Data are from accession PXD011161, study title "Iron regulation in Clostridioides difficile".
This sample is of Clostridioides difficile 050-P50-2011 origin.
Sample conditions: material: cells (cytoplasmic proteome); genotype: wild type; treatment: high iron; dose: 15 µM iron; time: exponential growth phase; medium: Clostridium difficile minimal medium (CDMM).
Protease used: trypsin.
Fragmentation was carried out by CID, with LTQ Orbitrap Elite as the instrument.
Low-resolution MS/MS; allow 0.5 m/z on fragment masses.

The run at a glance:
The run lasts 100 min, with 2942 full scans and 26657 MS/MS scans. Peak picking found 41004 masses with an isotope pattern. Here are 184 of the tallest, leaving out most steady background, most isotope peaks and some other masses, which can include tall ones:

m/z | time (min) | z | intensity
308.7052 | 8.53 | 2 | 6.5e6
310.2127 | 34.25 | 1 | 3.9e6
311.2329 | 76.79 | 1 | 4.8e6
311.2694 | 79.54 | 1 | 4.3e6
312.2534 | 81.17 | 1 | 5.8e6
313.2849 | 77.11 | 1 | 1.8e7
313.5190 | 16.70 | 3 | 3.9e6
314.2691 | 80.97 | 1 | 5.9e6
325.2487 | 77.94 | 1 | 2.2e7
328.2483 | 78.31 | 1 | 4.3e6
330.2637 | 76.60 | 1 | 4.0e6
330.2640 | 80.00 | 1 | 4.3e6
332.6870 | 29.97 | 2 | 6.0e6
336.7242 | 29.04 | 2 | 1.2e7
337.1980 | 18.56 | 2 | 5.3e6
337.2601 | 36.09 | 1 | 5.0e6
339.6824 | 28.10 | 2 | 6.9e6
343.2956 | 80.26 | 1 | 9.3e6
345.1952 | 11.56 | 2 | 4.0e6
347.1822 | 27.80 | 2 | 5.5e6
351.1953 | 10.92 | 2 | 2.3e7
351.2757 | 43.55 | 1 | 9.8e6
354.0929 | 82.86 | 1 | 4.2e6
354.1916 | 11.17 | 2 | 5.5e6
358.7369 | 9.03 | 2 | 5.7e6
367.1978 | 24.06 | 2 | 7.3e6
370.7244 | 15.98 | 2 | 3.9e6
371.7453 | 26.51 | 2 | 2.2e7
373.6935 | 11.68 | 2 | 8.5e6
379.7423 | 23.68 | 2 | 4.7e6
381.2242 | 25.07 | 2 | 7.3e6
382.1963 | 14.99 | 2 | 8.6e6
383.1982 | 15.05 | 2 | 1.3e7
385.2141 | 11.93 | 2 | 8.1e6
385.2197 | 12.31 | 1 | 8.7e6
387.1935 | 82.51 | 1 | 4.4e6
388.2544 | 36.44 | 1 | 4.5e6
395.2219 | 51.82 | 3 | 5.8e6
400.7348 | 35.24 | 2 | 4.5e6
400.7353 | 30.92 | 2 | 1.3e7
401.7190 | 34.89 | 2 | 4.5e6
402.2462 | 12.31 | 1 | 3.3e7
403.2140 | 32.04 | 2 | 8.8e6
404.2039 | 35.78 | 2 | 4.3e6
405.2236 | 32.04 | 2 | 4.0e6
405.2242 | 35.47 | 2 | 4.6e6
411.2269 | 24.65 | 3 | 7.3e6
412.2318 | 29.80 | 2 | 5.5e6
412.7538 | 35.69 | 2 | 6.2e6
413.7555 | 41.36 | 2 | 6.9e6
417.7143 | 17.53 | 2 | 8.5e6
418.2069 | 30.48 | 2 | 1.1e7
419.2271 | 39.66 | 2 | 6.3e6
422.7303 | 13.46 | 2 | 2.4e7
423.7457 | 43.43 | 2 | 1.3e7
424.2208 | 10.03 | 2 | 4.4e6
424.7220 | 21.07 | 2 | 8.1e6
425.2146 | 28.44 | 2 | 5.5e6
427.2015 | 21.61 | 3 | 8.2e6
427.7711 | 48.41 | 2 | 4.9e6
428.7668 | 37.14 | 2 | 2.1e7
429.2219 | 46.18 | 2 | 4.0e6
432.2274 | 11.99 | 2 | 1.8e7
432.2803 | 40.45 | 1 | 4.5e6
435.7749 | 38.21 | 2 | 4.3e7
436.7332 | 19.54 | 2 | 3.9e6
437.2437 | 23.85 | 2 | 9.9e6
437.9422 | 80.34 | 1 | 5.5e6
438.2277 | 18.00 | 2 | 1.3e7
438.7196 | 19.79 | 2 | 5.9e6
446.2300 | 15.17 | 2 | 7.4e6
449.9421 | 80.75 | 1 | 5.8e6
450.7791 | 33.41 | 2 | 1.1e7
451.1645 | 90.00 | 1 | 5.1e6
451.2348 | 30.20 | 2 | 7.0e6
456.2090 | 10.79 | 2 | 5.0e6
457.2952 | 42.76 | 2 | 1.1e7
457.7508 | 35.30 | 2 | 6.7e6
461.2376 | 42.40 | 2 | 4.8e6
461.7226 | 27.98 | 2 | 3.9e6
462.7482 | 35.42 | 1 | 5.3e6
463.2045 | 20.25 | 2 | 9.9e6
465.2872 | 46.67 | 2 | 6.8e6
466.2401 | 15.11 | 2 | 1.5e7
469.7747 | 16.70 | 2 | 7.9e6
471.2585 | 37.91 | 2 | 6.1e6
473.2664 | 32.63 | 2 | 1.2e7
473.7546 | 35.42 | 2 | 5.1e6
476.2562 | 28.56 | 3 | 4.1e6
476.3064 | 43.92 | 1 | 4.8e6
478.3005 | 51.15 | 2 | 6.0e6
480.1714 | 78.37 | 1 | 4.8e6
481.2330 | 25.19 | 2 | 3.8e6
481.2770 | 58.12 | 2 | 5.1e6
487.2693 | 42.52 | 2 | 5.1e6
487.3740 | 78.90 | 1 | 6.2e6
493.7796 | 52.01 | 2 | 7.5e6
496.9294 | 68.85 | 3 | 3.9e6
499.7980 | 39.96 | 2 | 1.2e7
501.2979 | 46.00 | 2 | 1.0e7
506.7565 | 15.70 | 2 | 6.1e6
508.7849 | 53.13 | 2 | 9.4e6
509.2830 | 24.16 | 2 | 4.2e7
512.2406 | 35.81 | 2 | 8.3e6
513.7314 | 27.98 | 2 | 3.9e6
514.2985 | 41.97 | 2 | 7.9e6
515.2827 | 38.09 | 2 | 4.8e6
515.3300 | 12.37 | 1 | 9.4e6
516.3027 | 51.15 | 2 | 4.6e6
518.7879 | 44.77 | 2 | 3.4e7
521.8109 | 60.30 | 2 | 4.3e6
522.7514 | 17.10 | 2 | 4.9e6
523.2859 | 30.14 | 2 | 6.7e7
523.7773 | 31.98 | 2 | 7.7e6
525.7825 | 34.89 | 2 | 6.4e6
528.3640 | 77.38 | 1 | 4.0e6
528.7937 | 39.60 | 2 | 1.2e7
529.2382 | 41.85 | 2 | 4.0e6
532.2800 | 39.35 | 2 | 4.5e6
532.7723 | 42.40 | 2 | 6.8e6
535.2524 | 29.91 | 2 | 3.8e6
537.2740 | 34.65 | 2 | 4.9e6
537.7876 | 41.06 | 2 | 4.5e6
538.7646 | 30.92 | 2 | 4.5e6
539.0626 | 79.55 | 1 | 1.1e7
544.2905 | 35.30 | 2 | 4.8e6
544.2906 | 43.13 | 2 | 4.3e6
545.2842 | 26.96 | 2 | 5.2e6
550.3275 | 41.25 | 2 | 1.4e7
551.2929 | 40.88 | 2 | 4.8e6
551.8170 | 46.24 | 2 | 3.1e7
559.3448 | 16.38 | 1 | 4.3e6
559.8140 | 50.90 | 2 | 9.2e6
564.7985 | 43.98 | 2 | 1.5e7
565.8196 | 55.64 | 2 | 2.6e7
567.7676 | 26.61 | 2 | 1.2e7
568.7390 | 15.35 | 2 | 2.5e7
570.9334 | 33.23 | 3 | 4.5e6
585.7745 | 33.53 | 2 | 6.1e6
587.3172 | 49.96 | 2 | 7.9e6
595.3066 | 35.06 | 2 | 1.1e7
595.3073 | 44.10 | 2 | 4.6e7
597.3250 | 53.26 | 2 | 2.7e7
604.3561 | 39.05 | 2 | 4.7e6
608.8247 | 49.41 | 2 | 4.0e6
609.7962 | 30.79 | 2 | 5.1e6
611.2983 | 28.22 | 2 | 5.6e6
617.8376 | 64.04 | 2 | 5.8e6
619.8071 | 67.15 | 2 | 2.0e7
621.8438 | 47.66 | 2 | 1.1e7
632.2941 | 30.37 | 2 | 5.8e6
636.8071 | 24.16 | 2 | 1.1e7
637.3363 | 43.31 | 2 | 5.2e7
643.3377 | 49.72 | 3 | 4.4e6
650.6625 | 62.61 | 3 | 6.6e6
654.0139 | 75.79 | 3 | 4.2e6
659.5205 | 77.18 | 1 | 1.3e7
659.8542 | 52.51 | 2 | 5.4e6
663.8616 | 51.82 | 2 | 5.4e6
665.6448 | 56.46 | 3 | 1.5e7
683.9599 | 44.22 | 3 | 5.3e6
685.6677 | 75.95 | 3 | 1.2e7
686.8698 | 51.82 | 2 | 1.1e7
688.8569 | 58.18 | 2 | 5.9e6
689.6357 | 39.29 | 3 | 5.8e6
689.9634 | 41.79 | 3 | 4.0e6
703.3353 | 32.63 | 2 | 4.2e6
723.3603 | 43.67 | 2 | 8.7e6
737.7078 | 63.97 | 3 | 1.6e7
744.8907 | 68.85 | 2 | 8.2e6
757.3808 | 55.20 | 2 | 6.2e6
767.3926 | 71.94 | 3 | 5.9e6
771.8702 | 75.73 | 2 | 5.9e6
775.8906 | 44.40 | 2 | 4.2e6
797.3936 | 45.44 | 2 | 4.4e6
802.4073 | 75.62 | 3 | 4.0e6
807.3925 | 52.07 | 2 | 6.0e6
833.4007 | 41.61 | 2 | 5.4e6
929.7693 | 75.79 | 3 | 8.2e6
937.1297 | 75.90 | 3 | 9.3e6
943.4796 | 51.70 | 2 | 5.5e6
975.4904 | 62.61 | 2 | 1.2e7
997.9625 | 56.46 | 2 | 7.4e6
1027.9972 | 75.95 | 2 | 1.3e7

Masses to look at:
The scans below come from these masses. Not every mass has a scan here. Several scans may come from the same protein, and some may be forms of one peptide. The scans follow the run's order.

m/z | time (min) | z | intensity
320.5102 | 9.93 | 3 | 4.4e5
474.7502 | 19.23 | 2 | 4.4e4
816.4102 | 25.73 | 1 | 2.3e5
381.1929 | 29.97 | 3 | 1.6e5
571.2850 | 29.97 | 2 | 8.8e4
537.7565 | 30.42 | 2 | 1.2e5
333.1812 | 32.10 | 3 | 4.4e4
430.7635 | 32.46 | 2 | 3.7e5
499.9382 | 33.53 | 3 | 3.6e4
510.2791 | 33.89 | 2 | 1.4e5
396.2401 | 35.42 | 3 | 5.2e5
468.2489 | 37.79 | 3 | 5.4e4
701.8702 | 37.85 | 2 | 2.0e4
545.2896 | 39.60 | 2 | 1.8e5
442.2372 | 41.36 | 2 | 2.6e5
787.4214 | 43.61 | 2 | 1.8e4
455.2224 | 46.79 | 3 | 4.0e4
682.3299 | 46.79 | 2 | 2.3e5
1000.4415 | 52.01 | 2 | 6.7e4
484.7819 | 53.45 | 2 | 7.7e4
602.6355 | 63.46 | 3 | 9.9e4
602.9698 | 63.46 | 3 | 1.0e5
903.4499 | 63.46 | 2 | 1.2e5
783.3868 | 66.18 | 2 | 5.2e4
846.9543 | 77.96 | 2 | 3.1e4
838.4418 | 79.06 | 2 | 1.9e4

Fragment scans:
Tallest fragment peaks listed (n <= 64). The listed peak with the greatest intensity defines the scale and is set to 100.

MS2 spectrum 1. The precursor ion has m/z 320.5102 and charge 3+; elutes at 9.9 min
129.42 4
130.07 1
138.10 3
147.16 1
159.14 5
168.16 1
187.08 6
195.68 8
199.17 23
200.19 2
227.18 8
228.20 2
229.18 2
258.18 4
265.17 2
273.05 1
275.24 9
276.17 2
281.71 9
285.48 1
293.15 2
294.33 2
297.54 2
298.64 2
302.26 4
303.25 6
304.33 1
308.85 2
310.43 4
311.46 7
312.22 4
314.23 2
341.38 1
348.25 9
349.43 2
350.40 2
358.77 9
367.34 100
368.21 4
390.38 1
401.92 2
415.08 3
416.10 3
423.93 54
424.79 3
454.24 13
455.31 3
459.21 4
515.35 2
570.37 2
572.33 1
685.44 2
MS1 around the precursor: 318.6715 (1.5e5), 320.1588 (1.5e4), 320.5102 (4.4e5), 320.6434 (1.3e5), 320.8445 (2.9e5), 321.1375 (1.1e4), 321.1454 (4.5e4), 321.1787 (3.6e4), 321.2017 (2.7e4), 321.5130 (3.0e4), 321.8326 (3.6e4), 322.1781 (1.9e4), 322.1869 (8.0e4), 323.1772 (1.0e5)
Leading candidate: LINNDDKK
Estimated confidence: 0.99
Source protein: ATP-dependent helicase/nuclease subunit A (addA, Q18AN9)
Peaks accounted for: 195.68 -> y3^2 | 199.17 -> a2 | 227.18 -> b2 | 258.18 -> y2-17 | 275.24 -> y2 | 310.43 -> y5^2 | 367.34 -> y6^2 | 423.93 -> y7^2

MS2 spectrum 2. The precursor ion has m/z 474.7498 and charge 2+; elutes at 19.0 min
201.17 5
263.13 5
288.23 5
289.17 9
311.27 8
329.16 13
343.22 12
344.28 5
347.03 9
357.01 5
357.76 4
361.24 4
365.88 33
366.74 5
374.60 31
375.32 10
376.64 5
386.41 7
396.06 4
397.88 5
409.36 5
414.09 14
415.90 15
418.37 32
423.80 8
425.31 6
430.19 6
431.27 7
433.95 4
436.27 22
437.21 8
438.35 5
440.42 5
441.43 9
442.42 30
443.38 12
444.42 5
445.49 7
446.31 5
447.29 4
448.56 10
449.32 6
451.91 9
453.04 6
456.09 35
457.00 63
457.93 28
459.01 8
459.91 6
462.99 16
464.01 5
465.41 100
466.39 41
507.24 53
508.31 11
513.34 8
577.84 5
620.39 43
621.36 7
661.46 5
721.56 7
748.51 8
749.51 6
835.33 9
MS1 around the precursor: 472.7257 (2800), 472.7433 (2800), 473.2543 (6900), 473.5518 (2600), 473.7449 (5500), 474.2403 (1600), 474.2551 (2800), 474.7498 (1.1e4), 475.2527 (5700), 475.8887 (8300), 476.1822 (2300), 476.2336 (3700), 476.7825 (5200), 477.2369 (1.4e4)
Leading candidate: ISQIAM(ox)NR
Estimated confidence: 0.99
Source protein: ABC-type transport system, aminoacid-family permease (BN1095_470041, A0A069AXK3)
Peaks accounted for: 201.17 -> b2 | 289.17 -> y2 | 311.27 -> b3-18 | 329.16 -> b3 | 374.60 -> y6^2 | 418.37 -> y7^2 | 425.31 -> b4-17 | 436.27 -> y3 | 437.21 -> y3 isotope | 442.42 -> b4 | 443.38 -> b4 isotope | 465.41 -> p-18^2 | 507.24 -> y4 | 508.31 -> y4 isotope | 513.34 -> b5 | 620.39 -> y5 | 621.36 -> y5 isotope | 748.51 -> y6 | 835.33 -> y7

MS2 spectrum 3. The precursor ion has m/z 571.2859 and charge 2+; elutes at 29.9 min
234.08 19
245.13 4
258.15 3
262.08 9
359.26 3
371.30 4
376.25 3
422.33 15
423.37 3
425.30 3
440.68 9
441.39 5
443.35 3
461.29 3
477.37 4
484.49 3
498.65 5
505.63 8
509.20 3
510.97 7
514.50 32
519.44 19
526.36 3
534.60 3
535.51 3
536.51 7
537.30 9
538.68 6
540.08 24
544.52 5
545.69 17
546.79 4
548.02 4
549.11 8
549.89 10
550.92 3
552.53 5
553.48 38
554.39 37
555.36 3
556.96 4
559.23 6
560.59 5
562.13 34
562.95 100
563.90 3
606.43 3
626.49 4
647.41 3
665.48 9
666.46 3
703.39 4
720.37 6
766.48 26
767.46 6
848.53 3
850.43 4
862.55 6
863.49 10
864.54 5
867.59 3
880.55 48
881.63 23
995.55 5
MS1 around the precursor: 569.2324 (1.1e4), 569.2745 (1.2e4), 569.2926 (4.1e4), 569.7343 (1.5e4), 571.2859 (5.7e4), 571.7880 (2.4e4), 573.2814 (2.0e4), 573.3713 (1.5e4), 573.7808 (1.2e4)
Leading candidate: NFNTQDFKK
Estimated confidence: 0.99
Source protein: ATP-dependent helicase/nuclease subunit A (addA, Q18AN9)
Peaks accounted for: 234.08 -> a2 | 245.13 -> b2-17 | 262.08 -> b2 | 359.26 -> b3-17 | 376.25 -> b3 | 422.33 -> y3 | 423.37 -> y3 isotope | 440.68 -> y7^2 | 477.37 -> b4 | 514.50 -> y8^2 | 519.44 -> y4-18 | 537.30 -> y4 | 562.13 -> p-18^2 | 647.41 -> y5-18 | 665.48 -> y5 | 666.46 -> y5 isotope | 703.39 -> b6-17 | 720.37 -> b6 | 766.48 -> y6 | 767.46 -> y6 isotope | 850.43 -> b7-17 | 862.55 -> y7-18 | 863.49 -> y7-17 | 864.54 -> y7-17 isotope | 880.55 -> y7 | 881.63 -> y7 isotope | 995.55 -> b8

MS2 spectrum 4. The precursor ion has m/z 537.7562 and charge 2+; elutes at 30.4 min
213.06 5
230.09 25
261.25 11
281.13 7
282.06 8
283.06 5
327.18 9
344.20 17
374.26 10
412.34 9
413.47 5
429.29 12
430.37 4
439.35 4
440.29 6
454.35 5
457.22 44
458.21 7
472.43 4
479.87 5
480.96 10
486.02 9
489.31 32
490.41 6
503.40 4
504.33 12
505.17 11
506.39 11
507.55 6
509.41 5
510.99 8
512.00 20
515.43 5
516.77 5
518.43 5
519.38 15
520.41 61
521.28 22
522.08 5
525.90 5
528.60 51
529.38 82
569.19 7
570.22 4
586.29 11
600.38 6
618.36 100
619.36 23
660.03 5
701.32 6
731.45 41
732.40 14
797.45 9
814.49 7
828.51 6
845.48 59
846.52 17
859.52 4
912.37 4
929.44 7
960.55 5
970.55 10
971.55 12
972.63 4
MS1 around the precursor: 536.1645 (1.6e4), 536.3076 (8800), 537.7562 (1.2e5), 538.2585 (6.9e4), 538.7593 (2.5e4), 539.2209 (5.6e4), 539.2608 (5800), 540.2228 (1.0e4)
Leading candidate: NDNIEDLNK
Estimated confidence: 0.99
Source protein: PTS system, mannose/fructose/sorbose IIA component (CD630_02840, Q18D24)
Peaks accounted for: 213.06 -> b2-17 | 230.09 -> b2 | 261.25 -> y2 | 327.18 -> b3-17 | 344.20 -> b3 | 374.26 -> y3 | 429.29 -> a4 | 439.35 -> b4-18 | 440.29 -> b4-17 | 457.22 -> b4 | 458.21 -> b4 isotope | 480.96 -> y8^2 | 489.31 -> y4 | 490.41 -> y4 isotope | 528.60 -> p-18^2 | 569.19 -> b5-17 | 586.29 -> b5 | 600.38 -> y5-18 | 618.36 -> y5 | 619.36 -> y5 isotope | 701.32 -> b6 | 731.45 -> y6 | 732.40 -> y6 isotope | 797.45 -> b7-17 | 814.49 -> b7 | 828.51 -> y7-17 | 845.48 -> y7 | 846.52 -> y7 isotope | 960.55 -> y8

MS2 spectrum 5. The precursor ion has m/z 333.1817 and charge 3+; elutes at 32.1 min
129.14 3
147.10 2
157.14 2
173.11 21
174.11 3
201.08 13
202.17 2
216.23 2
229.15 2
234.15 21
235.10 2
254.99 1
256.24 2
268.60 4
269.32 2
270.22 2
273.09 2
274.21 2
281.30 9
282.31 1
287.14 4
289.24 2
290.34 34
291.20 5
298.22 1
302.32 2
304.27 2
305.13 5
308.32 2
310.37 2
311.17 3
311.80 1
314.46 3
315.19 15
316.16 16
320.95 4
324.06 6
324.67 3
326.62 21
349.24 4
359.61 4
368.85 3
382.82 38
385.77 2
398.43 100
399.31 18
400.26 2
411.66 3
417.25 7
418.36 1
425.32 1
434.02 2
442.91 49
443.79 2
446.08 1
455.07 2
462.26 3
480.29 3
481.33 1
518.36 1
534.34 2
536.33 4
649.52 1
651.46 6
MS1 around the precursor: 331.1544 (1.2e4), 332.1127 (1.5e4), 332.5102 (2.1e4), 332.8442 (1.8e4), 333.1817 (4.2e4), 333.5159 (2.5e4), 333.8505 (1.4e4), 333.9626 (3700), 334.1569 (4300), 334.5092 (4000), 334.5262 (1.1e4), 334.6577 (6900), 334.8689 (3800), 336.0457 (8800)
Leading candidate: LGHIDIDSK
Estimated confidence: 0.99
Source protein: DUF1648 domain-containing protein (KRQ00_002789, A0A9P3YQQ7)
Peaks accounted for: 129.14 -> y1-18 | 147.10 -> y1 | 216.23 -> y2-18 | 234.15 -> y2 | 290.34 -> b3-18 | 316.16 -> b6-18^2 | 349.24 -> y3 | 382.82 -> b7^2 | 442.91 -> y8^2 | 462.26 -> y4 | 536.33 -> b5

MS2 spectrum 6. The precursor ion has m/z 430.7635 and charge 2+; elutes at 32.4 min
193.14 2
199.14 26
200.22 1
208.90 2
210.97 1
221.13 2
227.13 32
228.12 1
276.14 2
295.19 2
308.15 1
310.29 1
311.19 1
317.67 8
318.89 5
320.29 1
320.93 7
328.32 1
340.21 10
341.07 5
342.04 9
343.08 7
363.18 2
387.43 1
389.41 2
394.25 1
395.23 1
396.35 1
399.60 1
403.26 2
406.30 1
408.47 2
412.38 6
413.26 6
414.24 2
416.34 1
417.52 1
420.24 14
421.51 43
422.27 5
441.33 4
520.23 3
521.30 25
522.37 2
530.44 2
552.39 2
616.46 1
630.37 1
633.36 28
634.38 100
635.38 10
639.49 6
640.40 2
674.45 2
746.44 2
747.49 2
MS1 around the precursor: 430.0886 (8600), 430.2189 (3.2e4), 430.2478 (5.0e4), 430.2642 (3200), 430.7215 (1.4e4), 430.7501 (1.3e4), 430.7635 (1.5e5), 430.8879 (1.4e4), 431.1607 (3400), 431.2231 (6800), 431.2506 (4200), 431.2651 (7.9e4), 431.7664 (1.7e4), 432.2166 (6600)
Leading candidate: LIITGSTR
Estimated confidence: 0.99
Source protein: ATP-dependent helicase/nuclease subunit A (addA, Q18AN9)
Peaks accounted for: 199.14 -> a2 | 227.13 -> b2 | 317.67 -> y6^2 | 340.21 -> b3 | 420.24 -> y4 | 421.51 -> p-18^2 | 441.33 -> b4 | 521.30 -> y5 | 522.37 -> y5 isotope | 634.38 -> y6 | 635.38 -> y6 isotope

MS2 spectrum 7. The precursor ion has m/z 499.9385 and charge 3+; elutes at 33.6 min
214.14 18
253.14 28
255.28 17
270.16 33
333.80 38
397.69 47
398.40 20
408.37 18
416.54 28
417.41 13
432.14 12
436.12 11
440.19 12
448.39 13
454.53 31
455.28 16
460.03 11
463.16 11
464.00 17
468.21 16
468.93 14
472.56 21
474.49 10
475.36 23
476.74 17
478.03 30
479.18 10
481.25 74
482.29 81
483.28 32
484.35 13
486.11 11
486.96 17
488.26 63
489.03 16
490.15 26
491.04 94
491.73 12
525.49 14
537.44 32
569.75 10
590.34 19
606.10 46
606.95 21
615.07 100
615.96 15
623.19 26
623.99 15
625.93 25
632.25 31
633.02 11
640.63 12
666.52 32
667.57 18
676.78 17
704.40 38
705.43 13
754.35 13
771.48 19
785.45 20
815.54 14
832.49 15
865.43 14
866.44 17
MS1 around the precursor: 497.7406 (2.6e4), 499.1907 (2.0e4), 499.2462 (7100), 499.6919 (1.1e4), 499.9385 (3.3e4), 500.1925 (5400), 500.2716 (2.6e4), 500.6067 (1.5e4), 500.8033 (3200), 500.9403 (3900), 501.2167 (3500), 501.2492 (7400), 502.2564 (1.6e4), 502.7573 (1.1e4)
Leading candidate: LRPGIEQNDLNTK
Estimated confidence: 0.99
Source protein: Translation initiation factor IF-3 (infC, A0A9P3YUK4)
Peaks accounted for: 270.16 -> b2 | 333.80 -> b6^2 | 397.69 -> b7^2 | 475.36 -> y4 | 481.25 -> y8^2 | 537.44 -> b5 | 590.34 -> y5 | 615.07 -> y11^2 | 625.93 -> b11^2 | 666.52 -> b6 | 667.57 -> b6 isotope | 704.40 -> y6 | 705.43 -> y6 isotope | 832.49 -> y7

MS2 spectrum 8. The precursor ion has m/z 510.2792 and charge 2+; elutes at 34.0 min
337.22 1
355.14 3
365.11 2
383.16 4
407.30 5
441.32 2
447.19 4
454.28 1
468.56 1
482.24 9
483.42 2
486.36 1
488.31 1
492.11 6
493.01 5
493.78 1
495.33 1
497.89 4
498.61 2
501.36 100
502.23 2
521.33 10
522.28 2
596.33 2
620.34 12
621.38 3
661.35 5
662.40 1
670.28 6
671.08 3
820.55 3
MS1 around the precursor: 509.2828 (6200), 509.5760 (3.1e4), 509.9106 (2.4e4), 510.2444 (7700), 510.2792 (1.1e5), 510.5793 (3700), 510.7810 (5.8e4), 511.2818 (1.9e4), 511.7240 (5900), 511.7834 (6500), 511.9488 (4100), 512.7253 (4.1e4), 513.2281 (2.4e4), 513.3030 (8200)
Leading candidate: QASIVNPYK
Estimated confidence: 0.85
Source protein: ATP-dependent helicase/nuclease subunit A (addA, Q18AN9)
Peaks accounted for: 383.16 -> b4-17 | 407.30 -> y3 | 482.24 -> b5-17 | 483.42 -> b5-17 isotope | 501.36 -> p-18^2 | 521.33 -> y4 | 522.28 -> y4 isotope | 620.34 -> y5 | 621.38 -> y5 isotope | 820.55 -> y7

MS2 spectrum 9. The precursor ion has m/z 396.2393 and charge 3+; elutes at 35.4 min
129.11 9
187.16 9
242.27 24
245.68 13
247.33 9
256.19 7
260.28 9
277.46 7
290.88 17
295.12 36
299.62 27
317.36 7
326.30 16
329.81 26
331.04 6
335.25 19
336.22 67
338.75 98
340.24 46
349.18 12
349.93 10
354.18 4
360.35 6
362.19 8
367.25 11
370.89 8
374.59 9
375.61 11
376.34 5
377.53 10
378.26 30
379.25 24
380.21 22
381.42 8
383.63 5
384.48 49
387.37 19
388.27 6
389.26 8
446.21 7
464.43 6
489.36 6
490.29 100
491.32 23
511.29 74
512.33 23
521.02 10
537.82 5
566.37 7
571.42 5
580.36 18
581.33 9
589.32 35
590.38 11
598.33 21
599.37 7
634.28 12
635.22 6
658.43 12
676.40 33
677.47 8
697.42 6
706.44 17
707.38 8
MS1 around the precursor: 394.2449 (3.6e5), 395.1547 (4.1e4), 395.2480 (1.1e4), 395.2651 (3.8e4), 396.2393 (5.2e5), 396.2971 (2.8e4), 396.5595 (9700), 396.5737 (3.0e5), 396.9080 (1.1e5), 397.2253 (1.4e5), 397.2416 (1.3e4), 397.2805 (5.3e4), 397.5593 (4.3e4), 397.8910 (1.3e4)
Leading candidate: KPATISVTEIK
Estimated confidence: 0.99
Source protein: ATP-dependent helicase/nuclease subunit A (addA, Q18AN9)
Peaks accounted for: 129.11 -> y1-18 | 245.68 -> y4^2 | 247.33 -> b5-18^2 | 256.19 -> b5^2 | 260.28 -> y2 | 295.12 -> y5^2 | 299.62 -> b6^2 | 338.75 -> y6^2 | 340.24 -> b7-18^2 | 349.18 -> b7^2 | 389.26 -> y3 | 464.43 -> b9^2 | 490.29 -> y4 | 491.32 -> y4 isotope | 511.29 -> b5 | 512.33 -> b5 isotope | 521.02 -> b10^2 or y10-18^2 | 580.36 -> b6-18 | 581.33 -> b6-18 isotope | 589.32 -> y5 | 590.38 -> y5 isotope | 598.33 -> b6 | 599.37 -> b6 isotope | 676.40 -> y6 | 677.47 -> y6 isotope | 697.42 -> b7

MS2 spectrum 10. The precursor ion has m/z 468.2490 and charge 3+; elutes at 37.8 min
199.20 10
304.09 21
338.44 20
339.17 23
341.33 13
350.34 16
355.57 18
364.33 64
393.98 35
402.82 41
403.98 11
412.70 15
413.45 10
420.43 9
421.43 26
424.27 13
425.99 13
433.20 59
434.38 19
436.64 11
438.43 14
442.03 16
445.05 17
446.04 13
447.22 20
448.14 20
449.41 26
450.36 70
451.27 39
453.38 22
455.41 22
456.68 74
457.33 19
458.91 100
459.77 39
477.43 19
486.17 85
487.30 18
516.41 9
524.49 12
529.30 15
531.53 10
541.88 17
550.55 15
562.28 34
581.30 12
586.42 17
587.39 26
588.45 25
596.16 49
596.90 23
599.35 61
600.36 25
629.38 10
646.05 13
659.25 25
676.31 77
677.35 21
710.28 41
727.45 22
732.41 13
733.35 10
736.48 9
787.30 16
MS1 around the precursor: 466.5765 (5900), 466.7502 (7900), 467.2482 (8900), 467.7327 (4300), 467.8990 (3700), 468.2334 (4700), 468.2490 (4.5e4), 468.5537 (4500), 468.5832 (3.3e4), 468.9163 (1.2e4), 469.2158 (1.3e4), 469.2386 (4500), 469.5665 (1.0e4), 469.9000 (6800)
Leading candidate: KPLFIQNEEER
Estimated confidence: 0.99
Source protein: ATP-dependent helicase/nuclease subunit A (addA, Q18AN9)
Peaks accounted for: 304.09 -> y2 | 339.17 -> b3 | 364.33 -> b6^2 | 402.82 -> y6^2 | 421.43 -> b7^2 | 433.20 -> y3 | 434.38 -> y3 isotope | 486.17 -> b8^2 or b4 | 550.55 -> b9^2 | 562.28 -> y4 | 599.35 -> b5 | 600.36 -> b5 isotope | 676.31 -> y5 | 677.35 -> y5 isotope | 727.45 -> b6

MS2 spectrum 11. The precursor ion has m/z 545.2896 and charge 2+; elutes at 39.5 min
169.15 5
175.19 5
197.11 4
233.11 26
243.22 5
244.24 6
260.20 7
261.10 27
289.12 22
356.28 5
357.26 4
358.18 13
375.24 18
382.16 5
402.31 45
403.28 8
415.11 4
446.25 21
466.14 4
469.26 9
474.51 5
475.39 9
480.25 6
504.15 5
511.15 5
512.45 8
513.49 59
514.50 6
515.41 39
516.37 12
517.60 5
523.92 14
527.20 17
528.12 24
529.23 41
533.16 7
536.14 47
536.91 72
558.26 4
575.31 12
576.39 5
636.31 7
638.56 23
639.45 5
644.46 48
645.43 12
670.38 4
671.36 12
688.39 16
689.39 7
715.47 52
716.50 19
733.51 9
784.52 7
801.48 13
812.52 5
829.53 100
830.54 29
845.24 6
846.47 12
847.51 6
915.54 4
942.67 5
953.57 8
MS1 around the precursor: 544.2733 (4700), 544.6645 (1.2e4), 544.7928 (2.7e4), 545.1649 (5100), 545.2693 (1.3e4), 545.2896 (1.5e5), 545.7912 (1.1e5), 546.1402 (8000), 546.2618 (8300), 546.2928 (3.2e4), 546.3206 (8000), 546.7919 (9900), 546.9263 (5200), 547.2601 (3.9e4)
Leading candidate: M(ox)LNAEIINR
Estimated confidence: 0.50
Close rivals: M(ox)LNAELINR (0.50)
Leucine and isoleucine cannot be told apart here.
Source protein: ATP-dependent helicase/nuclease subunit A (addA, Q18AN9)
Peaks accounted for, taking the likeliest candidate: 175.19 -> y1 | 233.11 -> a2 | 243.22 -> b2-18 | 261.10 -> b2 | 289.12 -> y2 | 358.18 -> b3-17 | 375.24 -> b3 | 402.31 -> y3 | 403.28 -> y3 isotope | 446.25 -> b4 | 515.41 -> y4 | 516.37 -> y4 isotope | 536.14 -> p-18^2 | 558.26 -> b5-17 | 575.31 -> b5 | 576.39 -> b5 isotope | 644.46 -> y5 | 645.43 -> y5 isotope | 670.38 -> b6-18 | 671.36 -> b6-17 | 688.39 -> b6 | 689.39 -> b6 isotope | 715.47 -> y6 | 716.50 -> y6 isotope | 784.52 -> b7-17 | 801.48 -> b7 | 812.52 -> y7-17 | 829.53 -> y7 | 830.54 -> y7 isotope | 915.54 -> b8 | 942.67 -> y8

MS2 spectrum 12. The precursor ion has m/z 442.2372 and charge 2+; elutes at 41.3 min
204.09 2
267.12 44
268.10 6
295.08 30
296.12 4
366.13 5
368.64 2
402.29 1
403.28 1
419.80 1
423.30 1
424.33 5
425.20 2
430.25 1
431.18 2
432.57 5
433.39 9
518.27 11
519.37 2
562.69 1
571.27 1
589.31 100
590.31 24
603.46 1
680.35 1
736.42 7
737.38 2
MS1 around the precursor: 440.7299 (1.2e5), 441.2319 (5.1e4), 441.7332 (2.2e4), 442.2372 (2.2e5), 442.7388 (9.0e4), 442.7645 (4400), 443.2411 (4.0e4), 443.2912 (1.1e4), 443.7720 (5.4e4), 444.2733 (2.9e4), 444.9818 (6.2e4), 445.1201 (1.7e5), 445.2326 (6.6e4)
Leading candidate: FFASNIGK
Estimated confidence: 0.99
Source protein: ATP-dependent helicase/nuclease subunit A (addA, Q18AN9)
Peaks accounted for: 204.09 -> y2 | 267.12 -> a2 | 295.08 -> b2 | 366.13 -> b3 | 433.39 -> p-18^2 | 518.27 -> y5 | 519.37 -> y5 isotope | 589.31 -> y6 | 590.31 -> y6 isotope | 680.35 -> b6 | 736.42 -> y7 | 737.38 -> b7

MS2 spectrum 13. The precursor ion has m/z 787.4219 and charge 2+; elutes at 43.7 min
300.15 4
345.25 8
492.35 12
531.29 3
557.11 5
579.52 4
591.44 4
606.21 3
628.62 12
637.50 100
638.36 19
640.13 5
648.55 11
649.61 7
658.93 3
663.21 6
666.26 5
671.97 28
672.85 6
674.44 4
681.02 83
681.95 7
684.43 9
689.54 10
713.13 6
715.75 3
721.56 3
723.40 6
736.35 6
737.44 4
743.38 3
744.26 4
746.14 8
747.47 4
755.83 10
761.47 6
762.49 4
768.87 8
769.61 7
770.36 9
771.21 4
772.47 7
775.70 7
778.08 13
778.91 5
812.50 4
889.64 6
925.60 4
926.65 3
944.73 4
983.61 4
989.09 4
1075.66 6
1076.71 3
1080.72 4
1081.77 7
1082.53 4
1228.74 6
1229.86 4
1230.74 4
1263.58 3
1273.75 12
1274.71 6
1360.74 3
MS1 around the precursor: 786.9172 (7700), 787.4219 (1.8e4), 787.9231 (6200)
Leading candidate: VLSPTGEQLGVM(ox)PTK via the M+1 peak
Estimated confidence: 0.99
Source protein: Translation initiation factor IF-3 (infC, A0A9P3YUK4)
Peaks accounted for: 300.15 -> b3 | 345.25 -> y3 | 492.35 -> y4 | 591.44 -> y5 | 628.62 -> y12-18^2 | 637.50 -> y12^2 | 648.55 -> y6 | 671.97 -> y13-18^2 | 681.02 -> y13^2 | 684.43 -> b7 | 761.47 -> y7 | 762.49 -> y7 isotope | 778.08 -> p-18^2 | 812.50 -> b8 | 889.64 -> y8 | 925.60 -> b9 | 1075.66 -> y10 | 1076.71 -> y10 isotope | 1081.77 -> b11 | 1228.74 -> b12 | 1229.86 -> b12 isotope | 1273.75 -> y12 | 1274.71 -> y12 isotope | 1360.74 -> y13

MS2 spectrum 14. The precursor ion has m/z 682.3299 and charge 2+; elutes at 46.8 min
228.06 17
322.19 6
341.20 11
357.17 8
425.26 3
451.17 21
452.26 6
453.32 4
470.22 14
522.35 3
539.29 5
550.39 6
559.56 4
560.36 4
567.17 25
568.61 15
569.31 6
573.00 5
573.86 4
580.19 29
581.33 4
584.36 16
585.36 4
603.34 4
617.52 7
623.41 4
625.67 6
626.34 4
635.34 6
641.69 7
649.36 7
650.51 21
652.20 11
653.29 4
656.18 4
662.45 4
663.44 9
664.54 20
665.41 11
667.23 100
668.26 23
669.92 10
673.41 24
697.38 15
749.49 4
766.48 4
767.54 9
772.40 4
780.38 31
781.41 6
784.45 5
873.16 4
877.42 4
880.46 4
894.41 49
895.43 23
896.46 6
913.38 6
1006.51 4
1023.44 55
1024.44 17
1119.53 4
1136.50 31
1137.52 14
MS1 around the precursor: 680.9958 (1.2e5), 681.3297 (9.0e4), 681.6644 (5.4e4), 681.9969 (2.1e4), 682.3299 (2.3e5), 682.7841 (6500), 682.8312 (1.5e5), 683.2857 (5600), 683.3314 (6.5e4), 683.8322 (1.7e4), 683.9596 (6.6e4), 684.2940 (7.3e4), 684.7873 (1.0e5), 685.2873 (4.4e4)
Leading candidate: INIENLSEEM(ox)R
Estimated confidence: 0.99
Source protein: ATP-dependent helicase/nuclease subunit A (addA, Q18AN9)
Peaks accounted for: 228.06 -> b2 | 322.19 -> y2 | 341.20 -> b3 | 451.17 -> y3 | 470.22 -> b4 | 567.17 -> b5-17 | 568.61 -> y9^2 | 580.19 -> y4 | 581.33 -> y4 isotope | 584.36 -> b5 | 585.36 -> b5 isotope | 667.23 -> y5 | 668.26 -> y5 isotope | 673.41 -> p-18^2 | 697.38 -> b6 | 766.48 -> b7-18 | 780.38 -> y6 | 781.41 -> y6 isotope | 784.45 -> b7 | 877.42 -> y7-17 | 894.41 -> y7 | 913.38 -> b8 | 1023.44 -> y8 | 1119.53 -> y9-17 | 1136.50 -> y9 | 1137.52 -> y9 isotope

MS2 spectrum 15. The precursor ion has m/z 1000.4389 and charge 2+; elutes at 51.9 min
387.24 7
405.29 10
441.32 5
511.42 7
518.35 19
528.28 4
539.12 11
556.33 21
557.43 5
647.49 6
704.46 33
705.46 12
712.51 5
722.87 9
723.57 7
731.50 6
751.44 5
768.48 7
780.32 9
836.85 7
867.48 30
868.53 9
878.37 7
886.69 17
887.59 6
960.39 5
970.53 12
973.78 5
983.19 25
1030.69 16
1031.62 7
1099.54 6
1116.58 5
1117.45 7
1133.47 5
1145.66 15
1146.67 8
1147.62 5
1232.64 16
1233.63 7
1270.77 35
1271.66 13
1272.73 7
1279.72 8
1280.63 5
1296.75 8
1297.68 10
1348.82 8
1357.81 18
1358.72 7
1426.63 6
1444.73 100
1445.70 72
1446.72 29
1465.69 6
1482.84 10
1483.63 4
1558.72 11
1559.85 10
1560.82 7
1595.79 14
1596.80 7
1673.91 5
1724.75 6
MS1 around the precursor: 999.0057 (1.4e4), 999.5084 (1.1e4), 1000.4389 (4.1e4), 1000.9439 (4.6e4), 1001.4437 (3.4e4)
Leading candidate: IDVNNPDSDYYGEIEEK
Estimated confidence: 0.99
Source protein: ATP-dependent helicase/nuclease subunit A (addA, Q18AN9)
Peaks accounted for: 387.24 -> y3-18 | 405.29 -> y3 | 518.35 -> y4 | 528.28 -> a5 | 556.33 -> b5 | 557.43 -> b5 isotope | 647.49 -> y5 | 704.46 -> y6 | 705.46 -> y6 isotope | 722.87 -> y12^2 | 751.44 -> b7-17 | 768.48 -> b7 | 780.32 -> y13^2 | 836.85 -> y14^2 | 867.48 -> y7 | 868.53 -> y7 isotope | 886.69 -> y15^2 | 970.53 -> b9 | 1030.69 -> y8 | 1031.62 -> y8 isotope | 1116.58 -> b10-17 | 1133.47 -> b10 | 1145.66 -> y9 | 1146.67 -> y9 isotope | 1232.64 -> y10 | 1233.63 -> y10 isotope | 1279.72 -> b11-17 | 1280.63 -> b11-17 isotope | 1296.75 -> b11 | 1426.63 -> y12-18 | 1444.73 -> y12 | 1445.70 -> y12 isotope | 1465.69 -> b13-17 | 1482.84 -> b13 | 1558.72 -> y13 | 1559.85 -> y13 isotope | 1595.79 -> b14 | 1596.80 -> b14 isotope | 1724.75 -> b15

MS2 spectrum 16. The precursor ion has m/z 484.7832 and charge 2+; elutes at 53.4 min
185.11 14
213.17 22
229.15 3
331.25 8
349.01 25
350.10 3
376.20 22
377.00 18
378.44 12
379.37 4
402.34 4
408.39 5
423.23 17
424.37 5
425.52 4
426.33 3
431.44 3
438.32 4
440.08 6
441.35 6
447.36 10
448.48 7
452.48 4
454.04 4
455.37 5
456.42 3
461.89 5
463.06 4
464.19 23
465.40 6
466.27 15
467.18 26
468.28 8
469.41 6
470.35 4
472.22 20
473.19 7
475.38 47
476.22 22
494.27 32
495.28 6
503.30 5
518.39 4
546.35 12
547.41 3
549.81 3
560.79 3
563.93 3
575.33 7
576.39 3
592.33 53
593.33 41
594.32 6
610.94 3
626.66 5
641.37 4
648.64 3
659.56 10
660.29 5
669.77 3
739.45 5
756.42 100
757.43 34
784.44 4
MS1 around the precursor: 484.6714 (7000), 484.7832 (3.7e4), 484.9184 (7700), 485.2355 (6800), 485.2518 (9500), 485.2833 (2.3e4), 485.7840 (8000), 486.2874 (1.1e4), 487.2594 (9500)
Leading candidate: VLYVAFTR
Estimated confidence: 0.95
Source protein: ATP-dependent helicase/nuclease subunit A (addA, Q18AN9)
Peaks accounted for: 185.11 -> a2 | 213.17 -> b2 | 376.20 -> b3 | 423.23 -> y3 | 424.37 -> y3 isotope | 475.38 -> b4 | 494.27 -> y4 | 495.28 -> y4 isotope | 546.35 -> b5 | 547.41 -> b5 isotope | 575.33 -> y5-18 | 593.33 -> y5 | 594.32 -> y5 isotope | 756.42 -> y6 | 757.43 -> y6 isotope

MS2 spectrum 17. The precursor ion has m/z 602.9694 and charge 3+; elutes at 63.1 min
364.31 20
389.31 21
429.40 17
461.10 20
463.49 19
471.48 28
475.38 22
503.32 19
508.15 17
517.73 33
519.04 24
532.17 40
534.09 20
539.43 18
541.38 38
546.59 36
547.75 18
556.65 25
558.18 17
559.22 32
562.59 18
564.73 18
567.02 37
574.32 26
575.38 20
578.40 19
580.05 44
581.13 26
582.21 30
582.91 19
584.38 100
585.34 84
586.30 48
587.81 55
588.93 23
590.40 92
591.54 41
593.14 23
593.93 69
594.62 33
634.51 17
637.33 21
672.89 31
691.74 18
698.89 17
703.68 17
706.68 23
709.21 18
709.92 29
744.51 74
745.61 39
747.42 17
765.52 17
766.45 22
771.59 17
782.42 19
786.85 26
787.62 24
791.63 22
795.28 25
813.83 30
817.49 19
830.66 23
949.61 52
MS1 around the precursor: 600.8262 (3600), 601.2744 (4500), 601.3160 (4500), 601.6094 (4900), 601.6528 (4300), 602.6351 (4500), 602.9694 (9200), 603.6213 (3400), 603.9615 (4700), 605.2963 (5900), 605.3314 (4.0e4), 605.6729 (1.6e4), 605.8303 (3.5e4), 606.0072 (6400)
Leading candidate: TDFVNEENINQIIEK via the M+1 peak
Estimated confidence: 0.70
Source protein: ATP-dependent helicase/nuclease subunit A (addA, Q18AN9), if the peptide is right
Peaks accounted for: 389.31 -> y3 | 429.40 -> y7^2 | 475.38 -> b8^2 | 532.17 -> b9^2 | 744.51 -> y6 | 745.61 -> y6 isotope | 830.66 -> b14^2

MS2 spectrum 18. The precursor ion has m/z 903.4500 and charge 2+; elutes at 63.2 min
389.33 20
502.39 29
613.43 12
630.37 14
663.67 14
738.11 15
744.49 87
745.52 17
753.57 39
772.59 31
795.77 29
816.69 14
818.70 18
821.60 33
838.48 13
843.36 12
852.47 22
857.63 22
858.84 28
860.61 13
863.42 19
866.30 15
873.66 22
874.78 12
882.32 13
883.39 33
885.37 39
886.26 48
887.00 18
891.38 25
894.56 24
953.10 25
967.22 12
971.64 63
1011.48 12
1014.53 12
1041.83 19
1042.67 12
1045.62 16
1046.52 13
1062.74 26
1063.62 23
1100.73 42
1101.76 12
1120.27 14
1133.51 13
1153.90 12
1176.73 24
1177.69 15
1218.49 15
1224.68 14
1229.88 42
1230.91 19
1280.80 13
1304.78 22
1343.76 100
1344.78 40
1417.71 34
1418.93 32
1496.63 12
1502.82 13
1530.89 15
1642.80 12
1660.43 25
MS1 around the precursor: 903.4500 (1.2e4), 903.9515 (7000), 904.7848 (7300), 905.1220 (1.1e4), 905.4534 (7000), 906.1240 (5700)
Leading candidate: TDFVNEENINQIIEK
Estimated confidence: 0.99
Source protein: ATP-dependent helicase/nuclease subunit A (addA, Q18AN9)
Peaks accounted for: 389.33 -> y3 | 502.39 -> y4 | 613.43 -> y5-17 | 630.37 -> y5 | 744.49 -> y6 | 745.52 -> y6 isotope | 795.77 -> y13^2 | 857.63 -> y7 | 894.56 -> p-18^2 | 971.64 -> y8 | 1045.62 -> b9-17 | 1046.52 -> b9-17 isotope | 1100.73 -> y9 | 1101.76 -> y9 isotope | 1176.73 -> b10 | 1177.69 -> b10 isotope | 1229.88 -> y10 | 1230.91 -> y10 isotope | 1304.78 -> b11 | 1343.76 -> y11 | 1344.78 -> y11 isotope | 1417.71 -> b12 | 1502.82 -> a13 | 1530.89 -> b13 | 1642.80 -> b14-17

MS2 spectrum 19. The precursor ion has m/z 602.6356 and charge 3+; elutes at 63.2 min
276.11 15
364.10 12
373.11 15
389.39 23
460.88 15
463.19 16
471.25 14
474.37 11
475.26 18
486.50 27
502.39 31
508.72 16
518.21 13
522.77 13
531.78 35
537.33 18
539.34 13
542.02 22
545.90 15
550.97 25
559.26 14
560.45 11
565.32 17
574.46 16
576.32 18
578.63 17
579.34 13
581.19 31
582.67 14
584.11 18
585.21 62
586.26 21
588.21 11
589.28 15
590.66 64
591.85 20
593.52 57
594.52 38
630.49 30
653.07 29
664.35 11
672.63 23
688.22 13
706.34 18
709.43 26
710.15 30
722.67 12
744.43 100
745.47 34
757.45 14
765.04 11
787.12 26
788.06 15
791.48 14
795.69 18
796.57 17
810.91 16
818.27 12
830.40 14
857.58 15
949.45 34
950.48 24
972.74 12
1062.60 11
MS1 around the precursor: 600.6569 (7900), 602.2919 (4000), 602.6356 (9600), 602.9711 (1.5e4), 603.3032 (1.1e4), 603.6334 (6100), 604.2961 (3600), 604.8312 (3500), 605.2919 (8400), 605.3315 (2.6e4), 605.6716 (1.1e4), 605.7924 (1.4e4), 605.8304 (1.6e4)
The same neutral mass as scan 18, at another charge and at about the same time. Shared peaks include that scan's y3, y4, y5, y6, y7 and y13^2.
Leading candidate: TDFVNEENINQIIEK
Estimated confidence: 0.99
Source protein: ATP-dependent helicase/nuclease subunit A (addA, Q18AN9)
Peaks accounted for: 276.11 -> y2 | 364.10 -> b3 | 389.39 -> y3 | 463.19 -> b4 | 475.26 -> b8^2 | 486.50 -> y8^2 | 502.39 -> y4 | 531.78 -> b9^2 | 550.97 -> y9^2 | 559.26 -> b5-18 | 630.49 -> y5 | 653.07 -> b11^2 | 672.63 -> y11^2 | 706.34 -> b6 | 709.43 -> b12^2 | 744.43 -> y6 | 745.47 -> y6 isotope | 795.69 -> y13^2 | 830.40 -> b14^2 | 857.58 -> y7 | 949.45 -> b8 | 950.48 -> b8 isotope | 1062.60 -> b9

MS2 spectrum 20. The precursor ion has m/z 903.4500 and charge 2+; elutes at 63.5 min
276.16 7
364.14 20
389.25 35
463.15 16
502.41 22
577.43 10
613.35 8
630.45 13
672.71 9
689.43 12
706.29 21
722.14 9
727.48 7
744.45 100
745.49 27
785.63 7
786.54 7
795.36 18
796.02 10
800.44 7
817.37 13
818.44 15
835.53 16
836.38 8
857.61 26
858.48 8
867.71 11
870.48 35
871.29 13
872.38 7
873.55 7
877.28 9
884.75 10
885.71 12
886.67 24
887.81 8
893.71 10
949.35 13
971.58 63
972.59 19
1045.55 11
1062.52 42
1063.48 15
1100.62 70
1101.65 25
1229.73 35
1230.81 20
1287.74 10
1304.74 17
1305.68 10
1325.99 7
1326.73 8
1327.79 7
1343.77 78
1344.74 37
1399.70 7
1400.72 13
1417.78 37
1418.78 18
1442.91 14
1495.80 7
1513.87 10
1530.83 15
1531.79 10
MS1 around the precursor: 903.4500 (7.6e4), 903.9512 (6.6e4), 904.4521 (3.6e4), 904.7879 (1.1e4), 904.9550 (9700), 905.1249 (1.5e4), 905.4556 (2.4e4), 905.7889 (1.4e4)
Same precursor as scan 18 and at about the same time. Recurring here: that scan's y4, y5, y6, y7, y8, y9, y10 and y11.
Leading candidate: TDFVNEENINQIIEK
Estimated confidence: 0.99
Source protein: ATP-dependent helicase/nuclease subunit A (addA, Q18AN9)
Peaks accounted for: 276.16 -> y2 | 364.14 -> b3 | 389.25 -> y3 | 463.15 -> b4 | 502.41 -> y4 | 577.43 -> b5 | 613.35 -> y5-17 | 630.45 -> y5 | 689.43 -> b6-17 | 706.29 -> b6 | 722.14 -> y12^2 | 727.48 -> y6-17 | 744.45 -> y6 | 745.49 -> y6 isotope | 817.37 -> b7-18 | 818.44 -> b7-17 | 835.53 -> b7 | 836.38 -> b7 isotope | 857.61 -> y7 | 858.48 -> y7 isotope | 949.35 -> b8 | 971.58 -> y8 | 972.59 -> y8 isotope | 1045.55 -> b9-17 | 1062.52 -> b9 | 1063.48 -> b9 isotope | 1100.62 -> y9 | 1101.65 -> y9 isotope | 1229.73 -> y10 | 1230.81 -> y10 isotope | 1304.74 -> b11 | 1305.68 -> b11 isotope | 1326.73 -> y11-17 | 1327.79 -> y11-17 isotope | 1343.77 -> y11 | 1344.74 -> y11 isotope | 1399.70 -> b12-18 | 1400.72 -> b12-17 | 1417.78 -> b12 | 1418.78 -> b12 isotope | 1442.91 -> y12 | 1513.87 -> b13-17 | 1530.83 -> b13 | 1531.79 -> b13 isotope

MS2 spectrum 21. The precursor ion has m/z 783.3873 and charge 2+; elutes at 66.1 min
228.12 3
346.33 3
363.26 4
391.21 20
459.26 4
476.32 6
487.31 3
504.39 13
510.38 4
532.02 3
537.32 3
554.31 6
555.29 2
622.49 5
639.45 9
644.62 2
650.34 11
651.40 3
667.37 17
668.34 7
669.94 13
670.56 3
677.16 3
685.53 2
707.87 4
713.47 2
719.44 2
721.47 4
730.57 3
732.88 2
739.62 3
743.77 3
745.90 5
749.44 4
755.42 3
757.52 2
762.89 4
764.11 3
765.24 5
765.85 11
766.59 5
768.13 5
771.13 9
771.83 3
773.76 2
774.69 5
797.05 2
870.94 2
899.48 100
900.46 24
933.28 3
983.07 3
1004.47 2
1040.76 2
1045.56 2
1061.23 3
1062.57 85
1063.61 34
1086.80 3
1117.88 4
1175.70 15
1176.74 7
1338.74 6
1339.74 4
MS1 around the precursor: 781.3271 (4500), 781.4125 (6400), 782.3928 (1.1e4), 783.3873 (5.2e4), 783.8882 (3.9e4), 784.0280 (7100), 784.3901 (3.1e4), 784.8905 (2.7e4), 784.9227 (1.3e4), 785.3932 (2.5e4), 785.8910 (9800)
Leading candidate: LNYIYPYEFSTR
Estimated confidence: 0.99
Source protein: ATP-dependent helicase/nuclease subunit A (addA, Q18AN9)
Peaks accounted for: 228.12 -> b2 | 346.33 -> y3-17 | 391.21 -> b3 | 476.32 -> a4 | 487.31 -> b4-17 | 504.39 -> b4 | 510.38 -> y4 | 532.02 -> y8^2 | 639.45 -> y5 or a5 | 650.34 -> b5-17 | 651.40 -> b5-17 isotope | 667.37 -> b5 | 668.34 -> b5 isotope | 669.94 -> y10^2 | 899.48 -> y7 | 900.46 -> y7 isotope | 1045.56 -> y8-17 | 1062.57 -> y8 | 1063.61 -> y8 isotope | 1175.70 -> y9 | 1176.74 -> y9 isotope | 1338.74 -> y10 | 1339.74 -> y10 isotope

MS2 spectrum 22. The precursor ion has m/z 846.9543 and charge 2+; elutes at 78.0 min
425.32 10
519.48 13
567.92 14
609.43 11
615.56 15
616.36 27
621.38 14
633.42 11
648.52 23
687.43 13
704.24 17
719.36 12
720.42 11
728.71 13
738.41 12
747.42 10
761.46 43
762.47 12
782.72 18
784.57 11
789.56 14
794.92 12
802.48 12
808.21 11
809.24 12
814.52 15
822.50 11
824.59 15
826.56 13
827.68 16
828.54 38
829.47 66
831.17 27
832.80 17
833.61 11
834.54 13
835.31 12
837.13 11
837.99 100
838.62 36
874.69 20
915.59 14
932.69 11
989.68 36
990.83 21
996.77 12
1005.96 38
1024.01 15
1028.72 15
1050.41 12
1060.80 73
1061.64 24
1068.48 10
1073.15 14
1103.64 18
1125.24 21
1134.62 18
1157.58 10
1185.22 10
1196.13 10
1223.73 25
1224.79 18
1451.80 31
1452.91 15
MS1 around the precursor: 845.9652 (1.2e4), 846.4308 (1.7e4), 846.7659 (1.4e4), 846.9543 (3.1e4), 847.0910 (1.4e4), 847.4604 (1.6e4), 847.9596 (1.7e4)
Leading candidate: QLDLYADIIETLTGK
Estimated confidence: 0.99
Source protein: ATP-dependent helicase/nuclease subunit A (addA, Q18AN9)
Peaks accounted for: 519.48 -> y5 | 616.36 -> b5-17 | 633.42 -> b5 | 648.52 -> y6 | 687.43 -> b6-17 | 761.46 -> y7 | 762.47 -> y7 isotope | 802.48 -> b7-17 | 837.99 -> p-18^2 | 874.69 -> y8 | 915.59 -> b8-17 | 932.69 -> b8 | 989.68 -> y9 | 990.83 -> y9 isotope | 1060.80 -> y10 | 1061.64 -> y10 isotope | 1157.58 -> b10-17 | 1223.73 -> y11 | 1224.79 -> y11 isotope | 1451.80 -> y13 | 1452.91 -> y13 isotope

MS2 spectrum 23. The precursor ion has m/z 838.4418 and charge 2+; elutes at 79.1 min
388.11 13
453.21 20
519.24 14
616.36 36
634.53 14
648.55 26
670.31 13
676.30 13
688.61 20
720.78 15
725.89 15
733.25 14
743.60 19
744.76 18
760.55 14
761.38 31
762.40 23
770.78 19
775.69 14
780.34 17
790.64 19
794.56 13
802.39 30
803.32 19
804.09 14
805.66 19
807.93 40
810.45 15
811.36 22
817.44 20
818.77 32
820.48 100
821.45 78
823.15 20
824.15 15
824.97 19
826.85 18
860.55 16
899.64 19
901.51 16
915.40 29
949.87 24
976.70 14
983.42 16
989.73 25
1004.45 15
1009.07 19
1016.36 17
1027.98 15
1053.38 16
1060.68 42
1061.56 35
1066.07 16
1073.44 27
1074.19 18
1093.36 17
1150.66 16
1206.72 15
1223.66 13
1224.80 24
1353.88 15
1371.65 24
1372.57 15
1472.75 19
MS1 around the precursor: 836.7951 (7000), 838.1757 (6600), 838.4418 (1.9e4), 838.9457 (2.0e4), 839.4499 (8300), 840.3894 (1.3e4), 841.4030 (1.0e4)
Relative to scan 22, this peptide measures about 17.03 Da lighter. Shared peaks include that scan's y5, y6, y7, y9, y10 and y11. Moved by the same mass: scan 22's b5 to 616.36, b8 to 915.40.
Leading candidate: (pyro)-QLDLYADIIETLTGK
Estimated confidence: 0.99
Source protein: ATP-dependent helicase/nuclease subunit A (addA, Q18AN9)
Peaks accounted for: 453.21 -> b4 | 519.24 -> y5 | 616.36 -> b5 | 648.55 -> y6 | 670.31 -> b6-17 | 761.38 -> y7 | 802.39 -> b7 | 803.32 -> b7 isotope | 915.40 -> b8 | 989.73 -> y9 | 1060.68 -> y10 | 1061.56 -> y10 isotope | 1206.72 -> y11-17 | 1223.66 -> y11 | 1371.65 -> b12 | 1372.57 -> b12 isotope | 1472.75 -> b13

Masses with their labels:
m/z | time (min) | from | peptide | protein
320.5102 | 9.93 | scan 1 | LINNDDKK | addA
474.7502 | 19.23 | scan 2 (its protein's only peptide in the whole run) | ISQIAM(ox)NR | ABC-type transport system, aminoacid-family permease (A0A069AXK3) (rests on one peptide)
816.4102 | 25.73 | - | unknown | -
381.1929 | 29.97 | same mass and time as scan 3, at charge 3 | NFNTQDFKK | addA
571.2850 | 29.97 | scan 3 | NFNTQDFKK | addA
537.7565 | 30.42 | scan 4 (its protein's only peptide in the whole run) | NDNIEDLNK | PTS system, mannose/fructose/sorbose IIA component (Q18D24) (rests on one peptide)
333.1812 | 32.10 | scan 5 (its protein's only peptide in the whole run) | LGHIDIDSK | DUF1648 domain-containing protein (A0A9P3YQQ7) (rests on one peptide)
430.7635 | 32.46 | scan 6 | LIITGSTR | addA
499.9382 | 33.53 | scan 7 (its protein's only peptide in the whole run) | LRPGIEQNDLNTK | infC (rests on one peptide)
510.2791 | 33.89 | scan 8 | QASIVNPYK | addA
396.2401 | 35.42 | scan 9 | KPATISVTEIK | addA
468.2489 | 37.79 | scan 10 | KPLFIQNEEER | addA
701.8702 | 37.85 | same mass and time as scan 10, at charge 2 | KPLFIQNEEER | addA
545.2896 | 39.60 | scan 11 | M(ox)LNAEIINR (I or L uncertain) | addA
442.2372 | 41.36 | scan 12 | FFASNIGK | addA
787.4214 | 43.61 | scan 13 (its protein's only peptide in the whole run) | VLSPTGEQLGVM(ox)PTK via the M+1 peak | infC (rests on one peptide)
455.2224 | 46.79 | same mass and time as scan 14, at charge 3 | INIENLSEEM(ox)R | addA
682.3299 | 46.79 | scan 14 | INIENLSEEM(ox)R | addA
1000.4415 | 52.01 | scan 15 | IDVNNPDSDYYGEIEEK | addA
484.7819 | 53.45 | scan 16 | VLYVAFTR | addA
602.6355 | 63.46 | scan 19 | TDFVNEENINQIIEK | addA
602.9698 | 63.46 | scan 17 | TDFVNEENINQIIEK via the M+1 peak (uncertain) | addA, if the peptide is right
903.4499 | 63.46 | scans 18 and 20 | TDFVNEENINQIIEK | addA
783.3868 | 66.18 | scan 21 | LNYIYPYEFSTR | addA
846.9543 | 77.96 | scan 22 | QLDLYADIIETLTGK | addA
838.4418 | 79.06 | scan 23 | (pyro)-QLDLYADIIETLTGK | addA

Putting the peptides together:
- Scans 1, 3, 6, 8, 9, 10, 11, 12, 14, 15, 16, 18, 19, 20, 21, 22 and 23: 14 peptides of ATP-dependent helicase/nuclease subunit A (addA, Q18AN9). These scans cover residues 853-861, 896-914, 919-926, 1021-1060, 1083-1093, 1140-1148, 1152-1159, 1161-1169, 1188-1195, 1225-1239 and 1243-1257 of its 1275 residues. Scan 17 may belong here too.
- Scans 7 and 13: 2 peptides of Translation initiation factor IF-3 (infC, A0A9P3YUK4). These scans cover residues 18-32 and 90-102 of its 169 residues.